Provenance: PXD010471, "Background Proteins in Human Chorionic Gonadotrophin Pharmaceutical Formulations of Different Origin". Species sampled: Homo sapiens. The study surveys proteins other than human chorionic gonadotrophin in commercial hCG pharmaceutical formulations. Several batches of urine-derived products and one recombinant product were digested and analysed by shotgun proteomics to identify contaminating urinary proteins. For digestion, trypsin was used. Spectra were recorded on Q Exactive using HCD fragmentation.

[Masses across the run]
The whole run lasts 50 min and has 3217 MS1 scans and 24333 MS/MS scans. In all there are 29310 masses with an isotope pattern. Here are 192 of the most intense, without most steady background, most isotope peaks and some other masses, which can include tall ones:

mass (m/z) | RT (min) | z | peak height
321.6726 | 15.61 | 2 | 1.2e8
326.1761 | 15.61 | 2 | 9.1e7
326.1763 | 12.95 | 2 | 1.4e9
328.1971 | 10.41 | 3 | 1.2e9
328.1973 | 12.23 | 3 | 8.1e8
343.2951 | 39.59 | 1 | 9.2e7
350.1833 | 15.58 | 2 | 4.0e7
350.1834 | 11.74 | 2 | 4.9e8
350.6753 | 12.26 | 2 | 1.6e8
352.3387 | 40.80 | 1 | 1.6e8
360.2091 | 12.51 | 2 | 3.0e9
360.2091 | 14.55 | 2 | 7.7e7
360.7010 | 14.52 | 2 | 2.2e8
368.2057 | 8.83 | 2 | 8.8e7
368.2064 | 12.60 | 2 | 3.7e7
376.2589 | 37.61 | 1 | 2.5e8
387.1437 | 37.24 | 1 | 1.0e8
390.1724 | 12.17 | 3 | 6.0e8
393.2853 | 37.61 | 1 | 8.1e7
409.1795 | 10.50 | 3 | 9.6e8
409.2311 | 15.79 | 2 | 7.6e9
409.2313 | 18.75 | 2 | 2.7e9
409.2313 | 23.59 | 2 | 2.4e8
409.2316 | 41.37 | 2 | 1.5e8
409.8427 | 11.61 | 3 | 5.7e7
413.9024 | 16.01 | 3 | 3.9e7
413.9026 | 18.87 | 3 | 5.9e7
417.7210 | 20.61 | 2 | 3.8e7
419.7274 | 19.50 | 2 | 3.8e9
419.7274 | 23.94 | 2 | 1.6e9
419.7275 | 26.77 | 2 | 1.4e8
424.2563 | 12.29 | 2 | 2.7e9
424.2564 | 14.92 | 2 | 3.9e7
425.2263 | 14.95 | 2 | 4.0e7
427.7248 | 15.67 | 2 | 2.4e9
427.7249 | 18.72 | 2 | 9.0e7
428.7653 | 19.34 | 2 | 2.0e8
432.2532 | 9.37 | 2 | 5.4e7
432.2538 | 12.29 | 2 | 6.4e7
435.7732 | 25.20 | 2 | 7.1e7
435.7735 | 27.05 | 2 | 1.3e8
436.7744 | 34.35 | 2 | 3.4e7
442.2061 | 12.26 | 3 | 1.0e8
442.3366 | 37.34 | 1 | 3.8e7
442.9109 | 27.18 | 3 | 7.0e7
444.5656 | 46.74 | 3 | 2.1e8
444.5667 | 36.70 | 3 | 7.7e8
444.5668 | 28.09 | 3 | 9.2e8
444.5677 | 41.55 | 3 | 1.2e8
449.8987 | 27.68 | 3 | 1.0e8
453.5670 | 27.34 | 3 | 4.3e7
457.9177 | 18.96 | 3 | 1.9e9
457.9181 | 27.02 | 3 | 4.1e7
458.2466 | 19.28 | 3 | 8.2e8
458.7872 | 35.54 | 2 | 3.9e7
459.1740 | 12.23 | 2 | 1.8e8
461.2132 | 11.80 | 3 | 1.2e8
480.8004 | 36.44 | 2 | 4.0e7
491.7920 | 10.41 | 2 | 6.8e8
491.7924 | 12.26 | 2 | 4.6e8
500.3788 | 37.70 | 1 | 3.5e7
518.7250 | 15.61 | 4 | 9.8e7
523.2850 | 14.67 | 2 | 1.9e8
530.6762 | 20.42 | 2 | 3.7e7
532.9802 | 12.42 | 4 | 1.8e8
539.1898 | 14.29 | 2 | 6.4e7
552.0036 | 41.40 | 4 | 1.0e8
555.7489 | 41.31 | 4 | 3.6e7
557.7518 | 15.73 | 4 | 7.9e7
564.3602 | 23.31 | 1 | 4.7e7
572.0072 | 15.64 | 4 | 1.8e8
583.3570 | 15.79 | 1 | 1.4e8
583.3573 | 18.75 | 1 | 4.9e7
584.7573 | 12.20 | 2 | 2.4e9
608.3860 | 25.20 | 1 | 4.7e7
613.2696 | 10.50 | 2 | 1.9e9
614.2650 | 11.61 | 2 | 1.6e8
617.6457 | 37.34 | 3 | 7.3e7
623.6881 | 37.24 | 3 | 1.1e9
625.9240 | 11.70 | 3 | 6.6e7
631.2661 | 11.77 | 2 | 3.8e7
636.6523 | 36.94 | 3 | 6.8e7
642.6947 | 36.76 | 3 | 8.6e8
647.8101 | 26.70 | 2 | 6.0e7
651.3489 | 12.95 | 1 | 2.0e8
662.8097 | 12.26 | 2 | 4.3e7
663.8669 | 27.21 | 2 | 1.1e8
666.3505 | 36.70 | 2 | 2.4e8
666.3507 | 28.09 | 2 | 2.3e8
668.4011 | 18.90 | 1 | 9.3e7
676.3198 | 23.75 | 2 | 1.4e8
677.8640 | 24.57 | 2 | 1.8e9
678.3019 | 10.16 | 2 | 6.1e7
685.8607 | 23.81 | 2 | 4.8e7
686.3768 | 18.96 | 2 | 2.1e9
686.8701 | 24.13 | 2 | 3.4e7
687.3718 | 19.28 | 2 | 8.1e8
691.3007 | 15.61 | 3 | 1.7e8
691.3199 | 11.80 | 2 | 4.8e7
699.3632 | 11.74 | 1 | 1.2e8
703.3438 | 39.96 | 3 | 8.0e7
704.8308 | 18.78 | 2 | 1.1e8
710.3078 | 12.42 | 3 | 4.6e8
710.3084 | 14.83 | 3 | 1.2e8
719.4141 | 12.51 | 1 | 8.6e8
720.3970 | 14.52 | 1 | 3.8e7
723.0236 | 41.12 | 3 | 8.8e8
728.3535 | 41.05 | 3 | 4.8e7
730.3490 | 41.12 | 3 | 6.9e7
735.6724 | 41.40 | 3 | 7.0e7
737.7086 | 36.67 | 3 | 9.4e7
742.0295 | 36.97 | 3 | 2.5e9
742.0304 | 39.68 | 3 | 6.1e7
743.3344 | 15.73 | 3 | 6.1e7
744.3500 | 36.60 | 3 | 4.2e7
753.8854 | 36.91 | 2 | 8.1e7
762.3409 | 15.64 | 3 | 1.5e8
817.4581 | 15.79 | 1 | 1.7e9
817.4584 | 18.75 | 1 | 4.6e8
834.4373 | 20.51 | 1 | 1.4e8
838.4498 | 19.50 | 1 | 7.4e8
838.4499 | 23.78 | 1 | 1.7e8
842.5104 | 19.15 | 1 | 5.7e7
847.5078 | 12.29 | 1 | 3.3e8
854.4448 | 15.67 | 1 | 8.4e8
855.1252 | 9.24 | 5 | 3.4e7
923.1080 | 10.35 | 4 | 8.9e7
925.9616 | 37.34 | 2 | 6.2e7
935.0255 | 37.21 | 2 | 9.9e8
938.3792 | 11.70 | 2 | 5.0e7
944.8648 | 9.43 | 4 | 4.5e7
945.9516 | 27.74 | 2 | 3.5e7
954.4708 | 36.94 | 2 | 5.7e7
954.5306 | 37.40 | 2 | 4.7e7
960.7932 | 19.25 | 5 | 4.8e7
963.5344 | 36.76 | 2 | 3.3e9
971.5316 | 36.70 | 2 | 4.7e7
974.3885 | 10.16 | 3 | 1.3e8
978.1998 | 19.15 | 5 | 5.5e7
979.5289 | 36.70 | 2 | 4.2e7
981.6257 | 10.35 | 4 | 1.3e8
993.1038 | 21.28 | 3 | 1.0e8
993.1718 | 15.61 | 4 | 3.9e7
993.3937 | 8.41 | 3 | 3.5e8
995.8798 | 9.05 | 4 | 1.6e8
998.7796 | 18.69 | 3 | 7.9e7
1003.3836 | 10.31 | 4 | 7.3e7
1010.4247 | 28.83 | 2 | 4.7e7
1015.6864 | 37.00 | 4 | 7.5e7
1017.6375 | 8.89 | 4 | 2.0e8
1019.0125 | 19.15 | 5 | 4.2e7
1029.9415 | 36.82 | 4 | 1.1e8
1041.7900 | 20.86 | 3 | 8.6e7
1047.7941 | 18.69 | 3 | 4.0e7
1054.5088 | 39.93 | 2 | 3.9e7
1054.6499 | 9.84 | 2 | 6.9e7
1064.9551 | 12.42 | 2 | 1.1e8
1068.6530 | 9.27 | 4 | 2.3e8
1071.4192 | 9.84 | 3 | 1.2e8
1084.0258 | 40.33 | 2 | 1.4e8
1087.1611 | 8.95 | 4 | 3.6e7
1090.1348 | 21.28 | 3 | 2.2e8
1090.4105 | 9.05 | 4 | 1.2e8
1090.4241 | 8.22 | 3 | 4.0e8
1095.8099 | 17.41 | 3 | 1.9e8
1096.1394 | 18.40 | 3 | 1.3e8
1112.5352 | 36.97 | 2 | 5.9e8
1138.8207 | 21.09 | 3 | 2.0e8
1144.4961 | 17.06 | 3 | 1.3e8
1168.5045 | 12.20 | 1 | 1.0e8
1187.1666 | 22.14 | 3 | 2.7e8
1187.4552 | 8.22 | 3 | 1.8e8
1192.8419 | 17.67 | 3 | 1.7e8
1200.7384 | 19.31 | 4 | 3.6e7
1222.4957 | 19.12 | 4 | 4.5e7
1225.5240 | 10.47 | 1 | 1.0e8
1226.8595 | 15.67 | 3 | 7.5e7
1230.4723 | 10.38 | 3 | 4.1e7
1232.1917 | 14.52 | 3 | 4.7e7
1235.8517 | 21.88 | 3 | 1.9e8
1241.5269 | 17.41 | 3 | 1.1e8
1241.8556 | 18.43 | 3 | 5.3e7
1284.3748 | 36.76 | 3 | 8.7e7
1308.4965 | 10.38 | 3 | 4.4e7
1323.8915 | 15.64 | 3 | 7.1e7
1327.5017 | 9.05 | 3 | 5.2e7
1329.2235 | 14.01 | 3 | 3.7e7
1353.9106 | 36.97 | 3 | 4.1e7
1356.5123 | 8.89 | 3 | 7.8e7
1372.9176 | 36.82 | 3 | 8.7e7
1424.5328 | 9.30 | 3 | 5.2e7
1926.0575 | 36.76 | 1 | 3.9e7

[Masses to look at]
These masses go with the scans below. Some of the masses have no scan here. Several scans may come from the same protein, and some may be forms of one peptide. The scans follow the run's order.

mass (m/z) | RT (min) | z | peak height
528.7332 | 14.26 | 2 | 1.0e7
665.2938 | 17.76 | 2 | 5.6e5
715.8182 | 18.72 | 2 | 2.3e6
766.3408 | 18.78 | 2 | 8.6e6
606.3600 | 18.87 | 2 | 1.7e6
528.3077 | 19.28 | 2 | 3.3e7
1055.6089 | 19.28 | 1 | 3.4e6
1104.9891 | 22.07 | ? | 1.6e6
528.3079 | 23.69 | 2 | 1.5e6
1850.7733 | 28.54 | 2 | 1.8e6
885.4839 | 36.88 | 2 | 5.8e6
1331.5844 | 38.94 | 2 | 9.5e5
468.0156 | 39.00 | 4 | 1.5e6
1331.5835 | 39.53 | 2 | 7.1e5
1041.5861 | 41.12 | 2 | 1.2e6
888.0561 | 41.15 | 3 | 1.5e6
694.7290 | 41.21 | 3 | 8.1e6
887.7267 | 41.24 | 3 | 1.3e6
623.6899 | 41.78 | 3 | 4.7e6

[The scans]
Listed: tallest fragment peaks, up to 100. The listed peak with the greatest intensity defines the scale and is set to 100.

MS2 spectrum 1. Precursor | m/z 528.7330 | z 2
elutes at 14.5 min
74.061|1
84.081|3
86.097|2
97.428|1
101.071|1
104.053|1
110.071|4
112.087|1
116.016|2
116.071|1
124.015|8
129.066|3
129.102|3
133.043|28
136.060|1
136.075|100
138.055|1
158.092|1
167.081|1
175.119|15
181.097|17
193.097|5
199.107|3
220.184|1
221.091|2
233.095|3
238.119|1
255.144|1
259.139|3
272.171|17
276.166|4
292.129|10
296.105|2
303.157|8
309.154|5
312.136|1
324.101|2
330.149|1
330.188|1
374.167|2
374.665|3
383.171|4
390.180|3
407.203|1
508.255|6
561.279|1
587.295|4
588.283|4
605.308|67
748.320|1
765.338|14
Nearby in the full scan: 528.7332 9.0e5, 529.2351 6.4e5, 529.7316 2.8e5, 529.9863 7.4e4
Best match: AGYC(cam)PTMTR (very strong)
Protein: Choriogonadotropin subunit beta variant 2 (CGB2, Q6NT52) (or a close relative)
Peaks accounted for: y1 (175.119), y2 (276.166), y3 (407.203), y4 (508.255), y5 (605.308), y5++ (303.157), y6 (765.338), y6++ (383.171), b2 (129.066), b3 (292.129), y1-NH3 (158.092), y2-NH3 (259.139), y3-NH3 (390.180), y5-H2O (587.295), y5-NH3 (588.283), y6-H2O++ (374.167), a2 (101.071), int PT-H2O (181.097), int GY-CO (193.097), int PT (199.107), int GY (221.091), int TM (233.095), int YC(cam)-CO (296.105), int PTM-H2O (312.136), int YC(cam) (324.101), int PTM (330.149), imm. T (74.061), imm. M (104.053), imm. R-NH3 (112.087), imm. C(cam) (133.043), imm. Y (136.075)

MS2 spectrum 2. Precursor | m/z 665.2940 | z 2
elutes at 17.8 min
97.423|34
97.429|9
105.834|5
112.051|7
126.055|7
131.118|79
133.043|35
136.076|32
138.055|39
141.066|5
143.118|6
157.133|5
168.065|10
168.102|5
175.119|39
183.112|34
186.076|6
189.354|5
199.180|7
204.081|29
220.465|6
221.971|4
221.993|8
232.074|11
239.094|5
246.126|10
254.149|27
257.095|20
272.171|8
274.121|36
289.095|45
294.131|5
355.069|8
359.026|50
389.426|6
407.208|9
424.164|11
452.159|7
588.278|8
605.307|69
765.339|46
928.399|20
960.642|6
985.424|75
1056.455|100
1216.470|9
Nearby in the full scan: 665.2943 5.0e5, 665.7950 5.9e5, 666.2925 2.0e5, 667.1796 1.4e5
Compared with scan 1, the neutral mass is about 273.12 Da heavier. The peaks in common include that scan's y1, y3, y5 and y6.
Best match: IC(cam)AGYC(cam)PTMTR (very strong)
Protein: Choriogonadotropin subunit beta variant 2 (CGB2, Q6NT52) (or a close relative)
Peaks accounted for: y1 (175.119), y3 (407.208), y5 (605.307), y6 (765.339), y7 (928.399), y8 (985.424), y9 (1056.455), b2 (274.121), y5-NH3 (588.278), a2 (246.126), int C(cam)A-CO (204.081), int C(cam)A (232.074), int C(cam)AG (289.095), int C(cam)AGY (452.159), imm. C(cam) (133.043), imm. Y (136.076)

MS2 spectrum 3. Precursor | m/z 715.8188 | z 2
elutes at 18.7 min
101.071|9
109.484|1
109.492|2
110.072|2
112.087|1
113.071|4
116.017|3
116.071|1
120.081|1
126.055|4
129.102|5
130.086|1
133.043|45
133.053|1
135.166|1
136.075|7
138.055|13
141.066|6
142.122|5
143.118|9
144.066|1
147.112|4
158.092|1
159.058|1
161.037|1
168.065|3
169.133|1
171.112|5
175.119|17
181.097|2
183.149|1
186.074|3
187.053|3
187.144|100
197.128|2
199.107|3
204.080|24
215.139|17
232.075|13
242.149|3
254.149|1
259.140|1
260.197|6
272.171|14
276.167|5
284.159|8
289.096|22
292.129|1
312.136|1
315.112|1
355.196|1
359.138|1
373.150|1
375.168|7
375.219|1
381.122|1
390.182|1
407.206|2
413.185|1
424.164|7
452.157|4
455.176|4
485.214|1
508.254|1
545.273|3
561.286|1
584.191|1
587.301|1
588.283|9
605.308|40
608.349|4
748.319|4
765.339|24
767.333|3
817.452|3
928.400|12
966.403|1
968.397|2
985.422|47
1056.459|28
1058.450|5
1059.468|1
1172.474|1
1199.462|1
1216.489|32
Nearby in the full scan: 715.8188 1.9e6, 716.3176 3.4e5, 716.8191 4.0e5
Relative to scan 2, the neutral mass is about 101.05 Da heavier. The peaks in common include that scan's y1, y3, y5, y6, y7, y8 and y9. Moved by the same mass: scan 2's b2 to 375.168 (b3 here).
Best match: TIC(cam)AGYC(cam)PTMTR (very strong)
Protein: Choriogonadotropin subunit beta variant 2 (CGB2, Q6NT52) (or a close relative)
Peaks accounted for: y1 (175.119), y2 (276.167), y3 (407.206), y4 (508.254), y5 (605.308), y6 (765.339), y7 (928.400), y8 (985.422), y9 (1056.459), y10 (1216.489), b2 (215.139), b3 (375.168), y1-NH3 (158.092), y2-NH3 (259.140), y3-NH3 (390.182), y5-H2O (587.301), y5-NH3 (588.283), y8-NH3 (968.397), y10-NH3 (1199.462), b2-H2O (197.128), b5-H2O (485.214), a2 (187.144), int PT-CO (171.112), int PT-H2O (181.097), int PT (199.107), int C(cam)A-CO (204.080), int C(cam)A (232.075), int C(cam)AG (289.096), int AGY (292.129), int C(cam)PT (359.138), int GYC(cam) (381.122), int C(cam)AGY (452.157), imm. R-NH3 (112.087), imm. C(cam) (133.043), imm. Y (136.075)

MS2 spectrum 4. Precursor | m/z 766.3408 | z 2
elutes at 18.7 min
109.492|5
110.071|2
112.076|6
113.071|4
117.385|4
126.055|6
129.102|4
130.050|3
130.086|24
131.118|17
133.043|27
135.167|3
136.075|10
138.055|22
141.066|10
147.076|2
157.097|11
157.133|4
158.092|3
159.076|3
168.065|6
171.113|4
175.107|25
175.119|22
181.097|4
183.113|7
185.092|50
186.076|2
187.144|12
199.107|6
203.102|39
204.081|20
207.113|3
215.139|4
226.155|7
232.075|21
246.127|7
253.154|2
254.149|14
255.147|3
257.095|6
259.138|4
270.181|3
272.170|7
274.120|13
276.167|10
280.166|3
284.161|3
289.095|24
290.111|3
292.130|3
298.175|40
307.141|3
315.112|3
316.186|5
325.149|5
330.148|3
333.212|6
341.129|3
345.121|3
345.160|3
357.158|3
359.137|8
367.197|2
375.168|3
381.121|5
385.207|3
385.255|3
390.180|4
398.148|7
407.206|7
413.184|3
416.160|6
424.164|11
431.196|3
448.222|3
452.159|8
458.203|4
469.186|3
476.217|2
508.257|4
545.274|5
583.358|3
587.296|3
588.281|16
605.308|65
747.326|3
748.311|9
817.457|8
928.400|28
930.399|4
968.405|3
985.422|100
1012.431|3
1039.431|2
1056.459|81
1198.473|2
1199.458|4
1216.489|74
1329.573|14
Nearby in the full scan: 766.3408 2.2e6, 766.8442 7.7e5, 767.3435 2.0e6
Against scan 3, this peptide measures about 101.04 Da heavier. The peaks in common include scan 3's y2, y3, y4, y5, y7, y8, y9 and y10. Shifted by that mass: that scan's b2 to 316.186 (b3 here), b3 to 476.217 (b4 here).
Best match: TTIC(cam)AGYC(cam)PTMTR (very strong)
Protein: Choriogonadotropin subunit beta variant 2 (CGB2, Q6NT52) (or a close relative)
Peaks accounted for: y1 (175.119), y2 (276.167), y3 (407.206), y4 (508.257), y5 (605.308), y7 (928.400), y8 (985.422), y9 (1056.459), y10 (1216.489), y11 (1329.573), b2 (203.102), b3 (316.186), b4 (476.217), y1-NH3 (158.092), y2-NH3 (259.138), y3-NH3 (390.180), y5-H2O (587.296), y5-NH3 (588.281), y6-H2O (747.326), y6-NH3 (748.311), y9-NH3 (1039.431), y10-H2O (1198.473), y10-NH3 (1199.458), b2-H2O (185.092), b3-H2O (298.175), b4-H2O (458.203), a2 (175.107), a4 (448.222), int PT-CO (171.113), int PT-H2O (181.097), int TI-CO (187.144), int PT (199.107), int C(cam)A-CO (204.081), int TI (215.139), int C(cam)A (232.075), int IC(cam)-CO (246.127), int IC(cam) (274.120), int C(cam)AG (289.095), int AGY (292.130), int PTM (330.148), int C(cam)PT-H2O (341.129), int IC(cam)A (345.160), int TIC(cam)-H2O (357.158), int C(cam)PT (359.137), int TIC(cam) (375.168), int GYC(cam) (381.121), int PTMT (431.196), int C(cam)AGY (452.159), imm. C(cam) (133.043), imm. Y (136.075)

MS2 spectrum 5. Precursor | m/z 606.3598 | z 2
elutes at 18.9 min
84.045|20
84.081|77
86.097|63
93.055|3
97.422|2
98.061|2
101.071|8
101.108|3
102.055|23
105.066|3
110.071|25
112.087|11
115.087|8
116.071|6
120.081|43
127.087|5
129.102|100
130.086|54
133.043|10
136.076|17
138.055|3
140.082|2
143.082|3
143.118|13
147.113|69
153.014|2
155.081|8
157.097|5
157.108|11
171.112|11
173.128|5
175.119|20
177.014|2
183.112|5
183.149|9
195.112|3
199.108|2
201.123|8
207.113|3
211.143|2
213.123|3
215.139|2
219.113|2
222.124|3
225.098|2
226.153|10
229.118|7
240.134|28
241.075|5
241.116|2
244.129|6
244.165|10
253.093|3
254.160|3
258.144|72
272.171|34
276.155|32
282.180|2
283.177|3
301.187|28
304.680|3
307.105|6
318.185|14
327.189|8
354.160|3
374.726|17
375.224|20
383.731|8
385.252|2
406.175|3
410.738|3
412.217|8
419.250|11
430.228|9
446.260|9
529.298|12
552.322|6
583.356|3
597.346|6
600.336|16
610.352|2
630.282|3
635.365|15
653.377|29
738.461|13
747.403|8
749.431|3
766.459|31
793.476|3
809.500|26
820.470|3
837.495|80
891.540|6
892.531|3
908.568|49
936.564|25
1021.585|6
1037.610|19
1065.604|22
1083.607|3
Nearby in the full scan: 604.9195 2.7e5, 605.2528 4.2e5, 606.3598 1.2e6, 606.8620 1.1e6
Best match: RPINATLAVEK (very strong)
Protein: Choriogonadotropin subunit beta variant 2 (CGB2, Q6NT52) (or a close relative)
Peaks accounted for: y1 (147.113), y2 (276.155), y3 (375.224), y4 (446.260), b2 (254.160), b5 (552.322), b6 (653.377), b6++ (327.189), b7 (766.459), b7++ (383.731), b8 (837.495), b8++ (419.250), b9 (936.564), b10 (1065.604), y1-H2O (129.102), y1-NH3 (130.086), y2-H2O (258.144), b6-H2O (635.365), b6-H2O++ (318.185), b7-NH3 (749.431), b7-H2O++ (374.726), b8-NH3 (820.470), b8-NH3++ (410.738), a7 (738.461), a8 (809.500), a9 (908.568), a10 (1037.610), precursor-H2O++ (597.346), int AV-CO (143.118), int AV (171.112), int PI-CO (183.149), int VE-CO (201.123), int PI (211.143), int TL (215.139), int VE (229.118), int PINATL (610.352), imm. E-H2O (84.045), imm. K-NH3 (84.081), imm. L/I (86.097), imm. K (101.108), imm. E (102.055), imm. R-NH3 (112.087)

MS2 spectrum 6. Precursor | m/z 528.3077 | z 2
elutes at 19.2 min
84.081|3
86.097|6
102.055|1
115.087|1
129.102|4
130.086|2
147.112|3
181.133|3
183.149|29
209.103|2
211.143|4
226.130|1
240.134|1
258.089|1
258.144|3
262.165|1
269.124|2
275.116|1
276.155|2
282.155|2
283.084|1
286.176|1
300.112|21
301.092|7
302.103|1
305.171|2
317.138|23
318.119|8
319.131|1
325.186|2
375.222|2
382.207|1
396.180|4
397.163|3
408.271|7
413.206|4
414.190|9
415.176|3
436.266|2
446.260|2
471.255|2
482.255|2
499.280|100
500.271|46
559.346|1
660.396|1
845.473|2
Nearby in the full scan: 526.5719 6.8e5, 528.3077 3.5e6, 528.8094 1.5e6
Against scan 5, the neutral mass is about 156.10 Da lighter. Recurring here: scan 5's y1, y2, y3 and y4.
Best match: PINATLAVEK (very strong)
Protein: Choriogonadotropin subunit beta variant 2 (CGB2, Q6NT52) (or a close relative)
Peaks accounted for: y1 (147.112), y2 (276.155), y3 (375.222), y4 (446.260), y5 (559.346), y6 (660.396), y8 (845.473), b2 (211.143), b3 (325.186), y1-H2O (129.102), y1-NH3 (130.086), y2-H2O (258.144), a2 (183.149), imm. K-NH3 (84.081), imm. L/I (86.097), imm. E (102.055)

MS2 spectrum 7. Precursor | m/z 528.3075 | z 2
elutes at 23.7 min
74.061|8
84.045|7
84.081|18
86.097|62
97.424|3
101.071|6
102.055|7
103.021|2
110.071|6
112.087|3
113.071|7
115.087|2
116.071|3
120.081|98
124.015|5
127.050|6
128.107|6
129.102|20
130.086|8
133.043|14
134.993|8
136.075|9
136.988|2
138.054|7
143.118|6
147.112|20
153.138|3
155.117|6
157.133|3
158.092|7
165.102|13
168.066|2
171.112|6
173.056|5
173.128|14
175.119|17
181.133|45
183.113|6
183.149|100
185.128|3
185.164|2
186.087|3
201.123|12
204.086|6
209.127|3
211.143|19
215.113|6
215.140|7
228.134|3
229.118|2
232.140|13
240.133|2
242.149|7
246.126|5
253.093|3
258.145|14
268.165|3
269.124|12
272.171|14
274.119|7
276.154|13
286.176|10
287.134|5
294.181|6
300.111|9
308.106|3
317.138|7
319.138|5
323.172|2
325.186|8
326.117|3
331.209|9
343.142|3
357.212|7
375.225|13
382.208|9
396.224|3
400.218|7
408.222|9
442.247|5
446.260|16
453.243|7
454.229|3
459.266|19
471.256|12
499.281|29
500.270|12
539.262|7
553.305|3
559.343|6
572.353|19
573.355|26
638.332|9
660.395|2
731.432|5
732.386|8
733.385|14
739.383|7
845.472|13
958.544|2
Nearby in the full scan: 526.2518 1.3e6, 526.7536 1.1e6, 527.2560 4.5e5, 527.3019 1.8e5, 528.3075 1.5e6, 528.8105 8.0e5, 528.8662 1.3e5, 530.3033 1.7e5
The same precursor as scan 6, but 5 min later. Recurring here: that scan's b3, y1, y2, y3, y4, y5, y6 and y8.
Best match: PINATLAVEK (very strong)
Protein: Choriogonadotropin subunit beta variant 2 (CGB2, Q6NT52) (or a close relative)
Peaks accounted for: y1 (147.112), y2 (276.154), y3 (375.225), y4 (446.260), y5 (559.343), y6 (660.395), y7 (731.432), y8 (845.472), b2 (211.143), b3 (325.186), b4 (396.224), y1-H2O (129.102), y1-NH3 (130.086), y2-H2O (258.145), y3-H2O (357.212), a2 (183.149), int ATL-H2O (268.165), int NAT-H2O (269.124), int ATL (286.176), int NAT (287.134), int INAT (400.218), imm. T (74.061), imm. E-H2O (84.045), imm. K-NH3 (84.081), imm. L/I (86.097), imm. E (102.055)

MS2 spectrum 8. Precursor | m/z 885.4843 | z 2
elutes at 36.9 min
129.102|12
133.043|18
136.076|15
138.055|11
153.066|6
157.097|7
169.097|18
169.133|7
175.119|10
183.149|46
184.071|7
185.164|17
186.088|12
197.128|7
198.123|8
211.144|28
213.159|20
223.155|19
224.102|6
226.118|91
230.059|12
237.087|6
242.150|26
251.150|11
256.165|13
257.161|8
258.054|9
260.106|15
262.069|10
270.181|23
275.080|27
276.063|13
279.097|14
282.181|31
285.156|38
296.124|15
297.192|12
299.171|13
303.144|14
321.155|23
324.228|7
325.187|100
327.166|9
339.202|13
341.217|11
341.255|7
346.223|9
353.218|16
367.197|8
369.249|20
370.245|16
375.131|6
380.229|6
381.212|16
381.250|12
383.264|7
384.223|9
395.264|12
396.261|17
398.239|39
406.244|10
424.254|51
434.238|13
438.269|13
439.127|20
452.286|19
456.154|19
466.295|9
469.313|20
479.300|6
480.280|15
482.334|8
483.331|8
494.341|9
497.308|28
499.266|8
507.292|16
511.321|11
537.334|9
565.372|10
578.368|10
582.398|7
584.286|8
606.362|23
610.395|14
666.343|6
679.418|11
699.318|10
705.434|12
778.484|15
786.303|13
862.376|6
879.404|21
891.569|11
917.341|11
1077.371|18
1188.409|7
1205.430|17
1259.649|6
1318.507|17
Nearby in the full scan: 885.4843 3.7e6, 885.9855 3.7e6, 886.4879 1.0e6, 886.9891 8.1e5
Best match: VLQGVLPALPQVVC(cam)NY (very strong)
Protein: Choriogonadotropin subunit beta variant 2 (CGB2, Q6NT52) (or a close relative)
Peaks accounted for: y2 (296.124), y3 (456.154), y7 (879.404), b2 (213.159), b3 (341.217), b4 (398.239), b5 (497.308), b6 (610.395), b8 (778.484), b9 (891.569), y2-NH3 (279.097), y3-NH3 (439.127), y7-NH3 (862.376), b4-H2O (380.229), b4-NH3 (381.212), b5-H2O (479.300), b5-NH3 (480.280), a2 (185.164), a4 (370.245), a5 (469.313), a6 (582.398), imm. C(cam) (133.043), imm. Y (136.076)

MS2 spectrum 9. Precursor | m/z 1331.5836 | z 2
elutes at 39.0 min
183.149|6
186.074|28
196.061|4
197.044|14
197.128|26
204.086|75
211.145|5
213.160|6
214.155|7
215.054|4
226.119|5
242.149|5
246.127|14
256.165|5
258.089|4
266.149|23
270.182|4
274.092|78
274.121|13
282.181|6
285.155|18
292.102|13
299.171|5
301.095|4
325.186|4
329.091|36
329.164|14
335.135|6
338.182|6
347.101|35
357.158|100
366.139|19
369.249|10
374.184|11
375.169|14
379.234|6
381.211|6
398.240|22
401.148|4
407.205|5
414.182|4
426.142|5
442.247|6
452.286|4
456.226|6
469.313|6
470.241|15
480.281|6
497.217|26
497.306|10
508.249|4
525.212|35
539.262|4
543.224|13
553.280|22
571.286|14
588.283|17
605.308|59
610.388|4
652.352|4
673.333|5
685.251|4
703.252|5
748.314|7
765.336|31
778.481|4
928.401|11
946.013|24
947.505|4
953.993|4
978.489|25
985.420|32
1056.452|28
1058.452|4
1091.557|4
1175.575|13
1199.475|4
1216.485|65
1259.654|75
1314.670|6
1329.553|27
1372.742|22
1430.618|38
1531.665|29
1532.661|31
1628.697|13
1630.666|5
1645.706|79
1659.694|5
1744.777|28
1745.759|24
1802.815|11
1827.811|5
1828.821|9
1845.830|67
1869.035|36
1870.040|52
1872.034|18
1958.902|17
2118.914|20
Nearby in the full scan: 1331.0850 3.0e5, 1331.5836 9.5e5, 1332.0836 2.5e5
Best match: EGC(cam)PVC(cam)ITVNTTIC(cam)AGYC(cam)PTMTR picked at isotope +1 (very strong)
Protein: Choriogonadotropin subunit beta variant 2 (CGB2, Q6NT52) (or a close relative)
Peaks accounted for: y3 (407.205), y4 (508.249), y5 (605.308), y6 (765.336), y7 (928.401), y8 (985.420), y9 (1056.452), y10 (1216.485), y12 (1430.618), y13 (1531.665), y14 (1645.706), y15 (1744.777), y16 (1845.830), y17 (1958.902), b3 (347.101), b5 (543.224), b6 (703.252), y5-NH3 (588.283), y6-NH3 (748.314), y16-H2O (1827.811), b3-H2O (329.091), b4-H2O (426.142), b5-H2O (525.212), int PV (197.128), int C(cam)I-CO (246.127), int C(cam)P (258.089), int C(cam)I (274.121), int C(cam)PV (357.158), int C(cam)IT (375.169), int GC(cam)PV (414.182), int PVC(cam)I (470.241), int PVC(cam)IT (571.286), y13 iso1 (1532.661), y16-H2O iso1 (1828.821)

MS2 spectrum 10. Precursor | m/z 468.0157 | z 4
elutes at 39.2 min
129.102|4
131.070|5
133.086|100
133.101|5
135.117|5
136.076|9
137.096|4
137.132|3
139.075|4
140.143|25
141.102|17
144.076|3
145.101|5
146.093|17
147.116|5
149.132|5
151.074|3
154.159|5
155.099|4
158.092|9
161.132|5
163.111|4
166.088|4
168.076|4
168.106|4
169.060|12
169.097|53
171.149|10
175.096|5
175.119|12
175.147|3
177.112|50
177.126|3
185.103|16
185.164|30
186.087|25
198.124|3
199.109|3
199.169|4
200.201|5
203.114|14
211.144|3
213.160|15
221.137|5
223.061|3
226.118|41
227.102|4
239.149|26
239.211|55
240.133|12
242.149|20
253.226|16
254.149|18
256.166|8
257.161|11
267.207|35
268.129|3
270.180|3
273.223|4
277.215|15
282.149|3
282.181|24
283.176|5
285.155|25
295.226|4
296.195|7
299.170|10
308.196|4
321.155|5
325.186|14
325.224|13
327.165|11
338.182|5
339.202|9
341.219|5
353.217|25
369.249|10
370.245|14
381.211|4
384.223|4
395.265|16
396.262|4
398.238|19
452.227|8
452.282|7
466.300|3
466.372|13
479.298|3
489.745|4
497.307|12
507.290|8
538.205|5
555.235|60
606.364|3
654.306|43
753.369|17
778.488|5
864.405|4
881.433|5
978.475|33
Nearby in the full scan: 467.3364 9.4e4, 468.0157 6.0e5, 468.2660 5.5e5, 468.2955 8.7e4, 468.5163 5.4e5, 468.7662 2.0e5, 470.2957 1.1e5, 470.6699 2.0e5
Compared with scan 8, the neutral mass is about 99.08 Da heavier. Shared peaks include that scan's b2, b3, b4, b5 and b8. Shifted by that mass: that scan's y3 to 555.235 (y4 here), y7 to 978.475 (y8 here).
Best match: VLQGVLPALPQVVCNYR (very strong)
Protein: Choriogonadotropin subunit beta variant 2 (CGB2, Q6NT52) (or a close relative)
Peaks accounted for: y1 (175.119), y2 (338.182), y3 (452.227), y4 (555.235), y5 (654.306), y6 (753.369), y7 (881.433), y8 (978.475), y8++ (489.745), b2 (213.160), b3 (341.219), b4 (398.238), b5 (497.307), b8 (778.488), y1-NH3 (158.092), y2-NH3 (321.155), y4-NH3 (538.205), y7-NH3 (864.405), b4-NH3 (381.211), b5-H2O (479.298), a2 (185.164), a4 (370.245), int GVL (270.180), int LPA (282.181), int QGV (285.155), int LQG (299.170), int PQV (325.186), int LPQ (339.202), int LPAL (395.265), int PALPQ (507.290), int PALPQV (606.364), imm. Y (136.076)

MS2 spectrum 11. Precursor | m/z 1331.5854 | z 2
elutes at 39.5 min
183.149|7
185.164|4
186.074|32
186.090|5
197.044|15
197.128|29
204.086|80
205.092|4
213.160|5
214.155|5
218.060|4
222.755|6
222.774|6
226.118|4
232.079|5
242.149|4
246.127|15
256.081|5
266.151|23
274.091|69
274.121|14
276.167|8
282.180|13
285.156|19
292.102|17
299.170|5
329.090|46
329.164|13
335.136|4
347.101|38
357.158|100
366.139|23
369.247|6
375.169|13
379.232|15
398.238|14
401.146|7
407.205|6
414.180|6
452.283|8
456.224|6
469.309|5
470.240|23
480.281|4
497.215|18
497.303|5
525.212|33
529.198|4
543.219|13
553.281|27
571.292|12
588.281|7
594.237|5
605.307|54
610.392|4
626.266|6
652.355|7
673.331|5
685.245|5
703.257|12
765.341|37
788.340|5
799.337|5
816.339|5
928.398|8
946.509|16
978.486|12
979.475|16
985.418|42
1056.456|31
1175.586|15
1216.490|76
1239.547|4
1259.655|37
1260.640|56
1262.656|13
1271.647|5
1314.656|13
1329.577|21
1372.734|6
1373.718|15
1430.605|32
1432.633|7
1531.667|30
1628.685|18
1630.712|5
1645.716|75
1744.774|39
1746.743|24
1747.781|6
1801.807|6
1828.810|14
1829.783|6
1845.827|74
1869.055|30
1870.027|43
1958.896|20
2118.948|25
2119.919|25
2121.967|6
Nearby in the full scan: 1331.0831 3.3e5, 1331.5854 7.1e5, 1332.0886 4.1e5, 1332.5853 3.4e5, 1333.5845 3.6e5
Best match: EGC(cam)PVC(cam)ITVNTTIC(cam)AGYC(cam)PTMTR picked at isotope +1 (very strong)
Protein: Choriogonadotropin subunit beta variant 2 (CGB2, Q6NT52) (or a close relative)
Peaks accounted for: y2 (276.167), y3 (407.205), y5 (605.307), y6 (765.341), y7 (928.398), y8 (985.418), y9 (1056.456), y10 (1216.490), y11 (1329.577), y12 (1430.605), y13 (1531.667), y14 (1645.716), y15 (1744.774), y16 (1845.827), y17 (1958.896), y18 (2118.948), b3 (347.101), b5 (543.219), b6 (703.257), b7 (816.339), y5-NH3 (588.281), y14-NH3 (1628.685), y16-NH3 (1828.810), b3-H2O (329.090), b5-H2O (525.212), b6-H2O (685.245), a7 (788.340), int PV (197.128), int GC(cam) (218.060), int C(cam)I-CO (246.127), int C(cam)I (274.121), int C(cam)PV (357.158), int C(cam)IT (375.169), int GC(cam)PV (414.180), int PVC(cam)I (470.240), int PVC(cam)IT (571.292)

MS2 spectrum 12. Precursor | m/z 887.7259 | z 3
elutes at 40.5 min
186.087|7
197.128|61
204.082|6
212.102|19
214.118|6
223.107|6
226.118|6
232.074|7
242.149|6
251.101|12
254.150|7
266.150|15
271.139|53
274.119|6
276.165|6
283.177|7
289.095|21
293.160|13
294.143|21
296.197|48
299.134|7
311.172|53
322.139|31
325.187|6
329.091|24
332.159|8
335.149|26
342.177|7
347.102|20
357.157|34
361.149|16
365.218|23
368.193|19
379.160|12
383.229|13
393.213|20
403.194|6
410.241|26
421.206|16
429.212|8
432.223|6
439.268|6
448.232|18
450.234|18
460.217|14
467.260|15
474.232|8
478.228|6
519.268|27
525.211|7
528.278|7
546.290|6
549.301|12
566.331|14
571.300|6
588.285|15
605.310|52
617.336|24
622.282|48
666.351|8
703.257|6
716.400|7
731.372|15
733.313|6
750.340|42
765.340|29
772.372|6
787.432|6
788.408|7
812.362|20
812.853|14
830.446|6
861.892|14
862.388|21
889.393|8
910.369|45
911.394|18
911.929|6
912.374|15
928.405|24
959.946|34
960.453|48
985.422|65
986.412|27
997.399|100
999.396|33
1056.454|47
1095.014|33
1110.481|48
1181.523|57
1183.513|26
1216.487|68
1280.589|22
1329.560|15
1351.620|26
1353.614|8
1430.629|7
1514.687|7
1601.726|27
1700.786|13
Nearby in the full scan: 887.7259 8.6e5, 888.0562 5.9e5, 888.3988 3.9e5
Against scan 4, this peptide measures about 1129.49 Da heavier. The peaks in common include that scan's y2, y5, y7, y8, y9, y10 and y11.
Best match: EGC(cam)PVC(cam)ITVNTTIC(cam)AGYC(cam)PTMTR (very strong)
Protein: Choriogonadotropin subunit beta variant 2 (CGB2, Q6NT52) (or a close relative)
Peaks accounted for: y2 (276.165), y5 (605.310), y6 (765.340), y7 (928.405), y8 (985.422), y9 (1056.454), y10 (1216.487), y11 (1329.560), y12 (1430.629), b3 (347.102), b6 (703.257), y5-NH3 (588.285), b3-H2O (329.091), b5-H2O (525.211)

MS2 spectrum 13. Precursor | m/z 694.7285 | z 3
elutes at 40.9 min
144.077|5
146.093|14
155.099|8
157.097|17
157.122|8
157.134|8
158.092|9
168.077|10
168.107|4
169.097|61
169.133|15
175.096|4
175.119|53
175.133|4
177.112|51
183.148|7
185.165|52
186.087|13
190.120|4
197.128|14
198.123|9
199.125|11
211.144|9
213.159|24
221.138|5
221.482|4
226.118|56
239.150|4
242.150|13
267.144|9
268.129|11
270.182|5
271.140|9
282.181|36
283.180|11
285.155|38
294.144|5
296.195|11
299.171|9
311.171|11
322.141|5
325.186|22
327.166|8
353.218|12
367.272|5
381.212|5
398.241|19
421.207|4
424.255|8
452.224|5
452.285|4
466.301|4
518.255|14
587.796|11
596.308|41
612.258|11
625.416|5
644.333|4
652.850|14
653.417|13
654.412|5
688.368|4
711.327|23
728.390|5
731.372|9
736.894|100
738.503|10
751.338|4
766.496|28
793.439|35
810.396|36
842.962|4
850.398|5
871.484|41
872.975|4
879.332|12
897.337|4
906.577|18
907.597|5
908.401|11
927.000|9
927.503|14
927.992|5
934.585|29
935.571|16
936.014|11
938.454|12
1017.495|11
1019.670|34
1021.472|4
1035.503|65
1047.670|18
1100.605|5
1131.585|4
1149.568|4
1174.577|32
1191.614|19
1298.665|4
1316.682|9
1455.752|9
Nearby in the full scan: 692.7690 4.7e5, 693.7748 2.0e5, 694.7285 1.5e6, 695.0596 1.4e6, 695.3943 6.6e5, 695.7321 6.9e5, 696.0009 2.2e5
Best match: RVLQGVLPALPQVVC(cam)NYR (very strong)
Protein: Choriogonadotropin subunit beta variant 2 (CGB2, Q6NT52) (or a close relative)
Peaks accounted for: y1 (175.119), y3 (452.224), y4 (612.258), y5 (711.327), y6 (810.396), y7 (938.454), y8 (1035.503), y8++ (518.255), y11 (1316.682), y14++ (793.439), b6 (653.417), b7 (766.496), b9 (934.585), b10 (1047.670), y1-NH3 (158.092), b2-NH3 (239.150), a6 (625.416), a7 (738.503), a10 (1019.670), int GVL (270.182), int LPA (282.181), int QGV (285.155), int LQG (299.171), int PQV (325.186), int VLQG (398.241), int PQVV (424.255)

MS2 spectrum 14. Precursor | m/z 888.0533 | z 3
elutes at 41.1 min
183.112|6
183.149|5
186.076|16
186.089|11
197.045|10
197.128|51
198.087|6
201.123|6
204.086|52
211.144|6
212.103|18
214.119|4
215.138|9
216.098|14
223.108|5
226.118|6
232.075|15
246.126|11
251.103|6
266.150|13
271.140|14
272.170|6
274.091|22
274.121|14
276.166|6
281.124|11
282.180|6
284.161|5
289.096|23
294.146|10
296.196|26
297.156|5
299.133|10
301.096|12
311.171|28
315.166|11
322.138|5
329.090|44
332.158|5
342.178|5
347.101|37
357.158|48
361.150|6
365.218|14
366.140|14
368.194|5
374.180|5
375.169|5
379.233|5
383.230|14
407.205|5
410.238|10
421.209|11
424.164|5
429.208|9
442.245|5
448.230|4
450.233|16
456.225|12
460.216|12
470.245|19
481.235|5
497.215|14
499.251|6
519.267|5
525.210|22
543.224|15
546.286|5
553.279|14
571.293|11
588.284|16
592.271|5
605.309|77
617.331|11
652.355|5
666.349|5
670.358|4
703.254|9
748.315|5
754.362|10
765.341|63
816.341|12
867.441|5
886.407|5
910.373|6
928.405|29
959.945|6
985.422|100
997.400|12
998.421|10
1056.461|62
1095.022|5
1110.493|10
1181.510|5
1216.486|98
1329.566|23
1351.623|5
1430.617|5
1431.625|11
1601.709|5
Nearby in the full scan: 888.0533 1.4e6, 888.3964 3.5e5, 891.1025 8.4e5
Against scan 12, the neutral mass is about 0.98 Da heavier. The peaks in common include scan 12's y5, y6, y7, y8, y9, y10, y11 and y12.
Best match: EGC(cam)PVC(cam)ITVN(deam)TTIC(cam)AGYC(cam)PTMTR (moderate) or EGC(cam)PVC(cam)ITVNTTIC(cam)AGYC(cam)PTMTR picked at isotope +1 (very weak)
Deamidation and a 13C precursor both add about 1 Da.
Protein: Choriogonadotropin subunit beta variant 2 (CGB2, Q6NT52) (or a close relative)
Peaks accounted for (top candidate): y2 (276.166), y3 (407.205), y5 (605.309), y6 (765.341), y7 (928.405), y8 (985.422), y9 (1056.461), y10 (1216.486), y11 (1329.566), y12 (1430.617), b3 (347.101), b5 (543.224), b6 (703.254), b7 (816.341), y5-NH3 (588.284), y6-NH3 (748.315), y7-H2O (910.373), b3-H2O (329.090), b5-H2O (525.210), int TV-H2O (183.112), int PV (197.128), int TV (201.123), int IT (215.138), int C(cam)A (232.075), int C(cam)I-CO (246.126), int C(cam)I (274.121), int C(cam)AG (289.096), int C(cam)PV (357.158), int C(cam)IT (375.169), int PVC(cam)I (470.245), int PVC(cam)IT (571.293), int PVC(cam)ITV (670.358)

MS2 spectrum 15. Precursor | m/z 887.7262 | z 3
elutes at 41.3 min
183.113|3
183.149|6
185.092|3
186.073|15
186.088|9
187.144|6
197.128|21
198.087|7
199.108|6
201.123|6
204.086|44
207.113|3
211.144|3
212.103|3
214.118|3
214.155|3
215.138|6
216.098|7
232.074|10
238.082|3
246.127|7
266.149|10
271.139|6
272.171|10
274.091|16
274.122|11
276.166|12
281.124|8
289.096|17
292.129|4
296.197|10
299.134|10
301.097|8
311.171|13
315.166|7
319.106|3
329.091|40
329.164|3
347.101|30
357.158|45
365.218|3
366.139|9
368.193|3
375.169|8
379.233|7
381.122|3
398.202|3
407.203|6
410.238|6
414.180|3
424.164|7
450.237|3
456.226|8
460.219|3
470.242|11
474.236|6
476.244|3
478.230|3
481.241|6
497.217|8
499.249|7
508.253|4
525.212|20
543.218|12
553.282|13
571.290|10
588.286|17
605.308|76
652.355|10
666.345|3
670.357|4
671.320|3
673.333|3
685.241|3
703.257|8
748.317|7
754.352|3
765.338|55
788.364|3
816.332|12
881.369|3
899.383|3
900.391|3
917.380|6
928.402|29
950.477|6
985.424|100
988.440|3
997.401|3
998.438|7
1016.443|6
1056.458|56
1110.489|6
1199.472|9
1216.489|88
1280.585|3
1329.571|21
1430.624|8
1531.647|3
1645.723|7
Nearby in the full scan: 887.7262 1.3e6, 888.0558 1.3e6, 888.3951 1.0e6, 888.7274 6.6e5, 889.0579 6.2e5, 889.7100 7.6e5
The same precursor as scan 12. The peaks in common include scan 12's y5, y6, y7, y8, y9, y10, y11 and y12.
Best match: EGC(cam)PVC(cam)ITVNTTIC(cam)AGYC(cam)PTMTR (very strong)
Protein: Choriogonadotropin subunit beta variant 2 (CGB2, Q6NT52) (or a close relative)
Peaks accounted for: y2 (276.166), y3 (407.203), y4 (508.253), y5 (605.308), y6 (765.338), y7 (928.402), y8 (985.424), y9 (1056.458), y10 (1216.489), y11 (1329.571), y12 (1430.624), y13 (1531.647), y14 (1645.723), b3 (347.101), b5 (543.218), b6 (703.257), b7 (816.332), b8 (917.380), b9 (1016.443), y5-NH3 (588.286), y6-NH3 (748.317), y10-NH3 (1199.472), b3-H2O (329.091), b5-H2O (525.212), b6-H2O (685.241), b8-H2O (899.383), b9-H2O (998.438), a3 (319.106), int TV-H2O (183.113), int IT-CO (187.144), int PV (197.128), int NT-H2O (198.087), int PT (199.108), int TV (201.123), int VN (214.118), int IT (215.138), int NT (216.098), int C(cam)A (232.074), int C(cam)I-CO (246.127), int C(cam)I (274.122), int C(cam)AG (289.096), int AGY (292.129), int TVN (315.166), int C(cam)PV (357.158), int C(cam)IT (375.169), int GYC(cam) (381.122), int GC(cam)PV (414.180), int PVC(cam)I (470.242), int VC(cam)IT (474.236), int PVC(cam)IT (571.290), int PVC(cam)ITV (670.357), b8-H2O iso1 (900.391)

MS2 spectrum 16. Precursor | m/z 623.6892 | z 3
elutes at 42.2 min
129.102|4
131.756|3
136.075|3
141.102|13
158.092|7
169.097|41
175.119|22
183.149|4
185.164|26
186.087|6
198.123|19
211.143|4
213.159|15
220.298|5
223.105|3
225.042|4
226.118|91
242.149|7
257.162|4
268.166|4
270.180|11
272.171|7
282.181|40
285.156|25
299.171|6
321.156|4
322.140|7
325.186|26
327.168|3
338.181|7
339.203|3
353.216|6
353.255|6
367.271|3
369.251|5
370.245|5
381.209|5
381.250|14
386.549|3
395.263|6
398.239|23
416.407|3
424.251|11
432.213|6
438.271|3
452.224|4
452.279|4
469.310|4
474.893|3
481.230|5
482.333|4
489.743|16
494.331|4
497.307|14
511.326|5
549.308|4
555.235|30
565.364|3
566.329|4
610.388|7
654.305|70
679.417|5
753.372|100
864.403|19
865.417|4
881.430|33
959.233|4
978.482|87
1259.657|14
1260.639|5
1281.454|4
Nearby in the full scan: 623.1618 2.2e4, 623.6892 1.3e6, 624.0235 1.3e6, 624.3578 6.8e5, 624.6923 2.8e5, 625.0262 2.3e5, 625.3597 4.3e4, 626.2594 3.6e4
Same neutral mass as scan 10, in a different charge state, but 3 min later. The peaks in common include scan 10's y2, y3, y4, y5, y6, y7, y8 and y8++.
Best match: VLQGVLPALPQVVCNYR (very strong)
Protein: Choriogonadotropin subunit beta variant 2 (CGB2, Q6NT52) (or a close relative)
Peaks accounted for: y1 (175.119), y2 (338.181), y3 (452.224), y4 (555.235), y5 (654.305), y6 (753.372), y7 (881.430), y8 (978.482), y8++ (489.743), y11 (1259.657), b2 (213.159), b4 (398.239), b5 (497.307), b6 (610.388), y1-NH3 (158.092), y2-NH3 (321.156), y7-NH3 (864.403), y8-NH3++ (481.230), b4-NH3 (381.209), a2 (185.164), a4 (370.245), a5 (469.310), int PA-CO (141.102), int PA (169.097), int LP-CO (183.149), int QG (186.087), int PQ-CO (198.123), int LP (211.143), int PQ (226.118), int LQ (242.149), int GVL (270.180), int LPA (282.181), int QGV (285.156), int LQG (299.171), int PQV (325.186), int LPQ (339.203), int VLPA (381.250), int LPAL (395.263), int LPQV (438.271), imm. Y (136.075)

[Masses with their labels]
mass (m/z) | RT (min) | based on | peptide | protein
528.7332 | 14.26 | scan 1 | AGYC(cam)PTMTR | CGB2 (or a close relative)
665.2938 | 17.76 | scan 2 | IC(cam)AGYC(cam)PTMTR | CGB2 (or a close relative)
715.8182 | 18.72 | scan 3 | TIC(cam)AGYC(cam)PTMTR | CGB2 (or a close relative)
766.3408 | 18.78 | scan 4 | TTIC(cam)AGYC(cam)PTMTR | CGB2 (or a close relative)
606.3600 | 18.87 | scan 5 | RPINATLAVEK | CGB2 (or a close relative)
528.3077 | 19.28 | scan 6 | PINATLAVEK | CGB2 (or a close relative)
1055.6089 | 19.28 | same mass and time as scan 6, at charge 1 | PINATLAVEK | CGB2 (or a close relative)
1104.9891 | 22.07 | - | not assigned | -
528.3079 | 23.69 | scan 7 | PINATLAVEK | CGB2 (or a close relative)
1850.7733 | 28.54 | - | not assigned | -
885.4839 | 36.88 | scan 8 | VLQGVLPALPQVVC(cam)NY | CGB2 (or a close relative)
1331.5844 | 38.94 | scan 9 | EGC(cam)PVC(cam)ITVNTTIC(cam)AGYC(cam)PTMTR picked at isotope +1 | CGB2 (or a close relative)
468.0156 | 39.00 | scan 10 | VLQGVLPALPQVVCNYR | CGB2 (or a close relative)
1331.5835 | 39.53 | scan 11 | EGC(cam)PVC(cam)ITVNTTIC(cam)AGYC(cam)PTMTR picked at isotope +1 | CGB2 (or a close relative)
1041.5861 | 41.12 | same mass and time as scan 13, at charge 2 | RVLQGVLPALPQVVC(cam)NYR | CGB2 (or a close relative)
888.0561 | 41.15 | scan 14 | EGC(cam)PVC(cam)ITVN(deam)TTIC(cam)AGYC(cam)PTMTR (uncertain) | CGB2 (or a close relative)
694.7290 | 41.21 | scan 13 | RVLQGVLPALPQVVC(cam)NYR | CGB2 (or a close relative)
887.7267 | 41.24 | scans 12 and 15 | EGC(cam)PVC(cam)ITVNTTIC(cam)AGYC(cam)PTMTR | CGB2 (or a close relative)
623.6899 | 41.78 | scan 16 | VLQGVLPALPQVVCNYR | CGB2 (or a close relative)

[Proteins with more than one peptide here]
- Scans 1, 2, 3, 4, 5, 6, 7, 8, 9, 10, 11, 12, 13, 14, 15 and 16: 10 peptides of Choriogonadotropin subunit beta variant 2 (CGB2, Q6NT52). These scans cover residues 28-78 of its 163 residues. Each could also come from a close relative.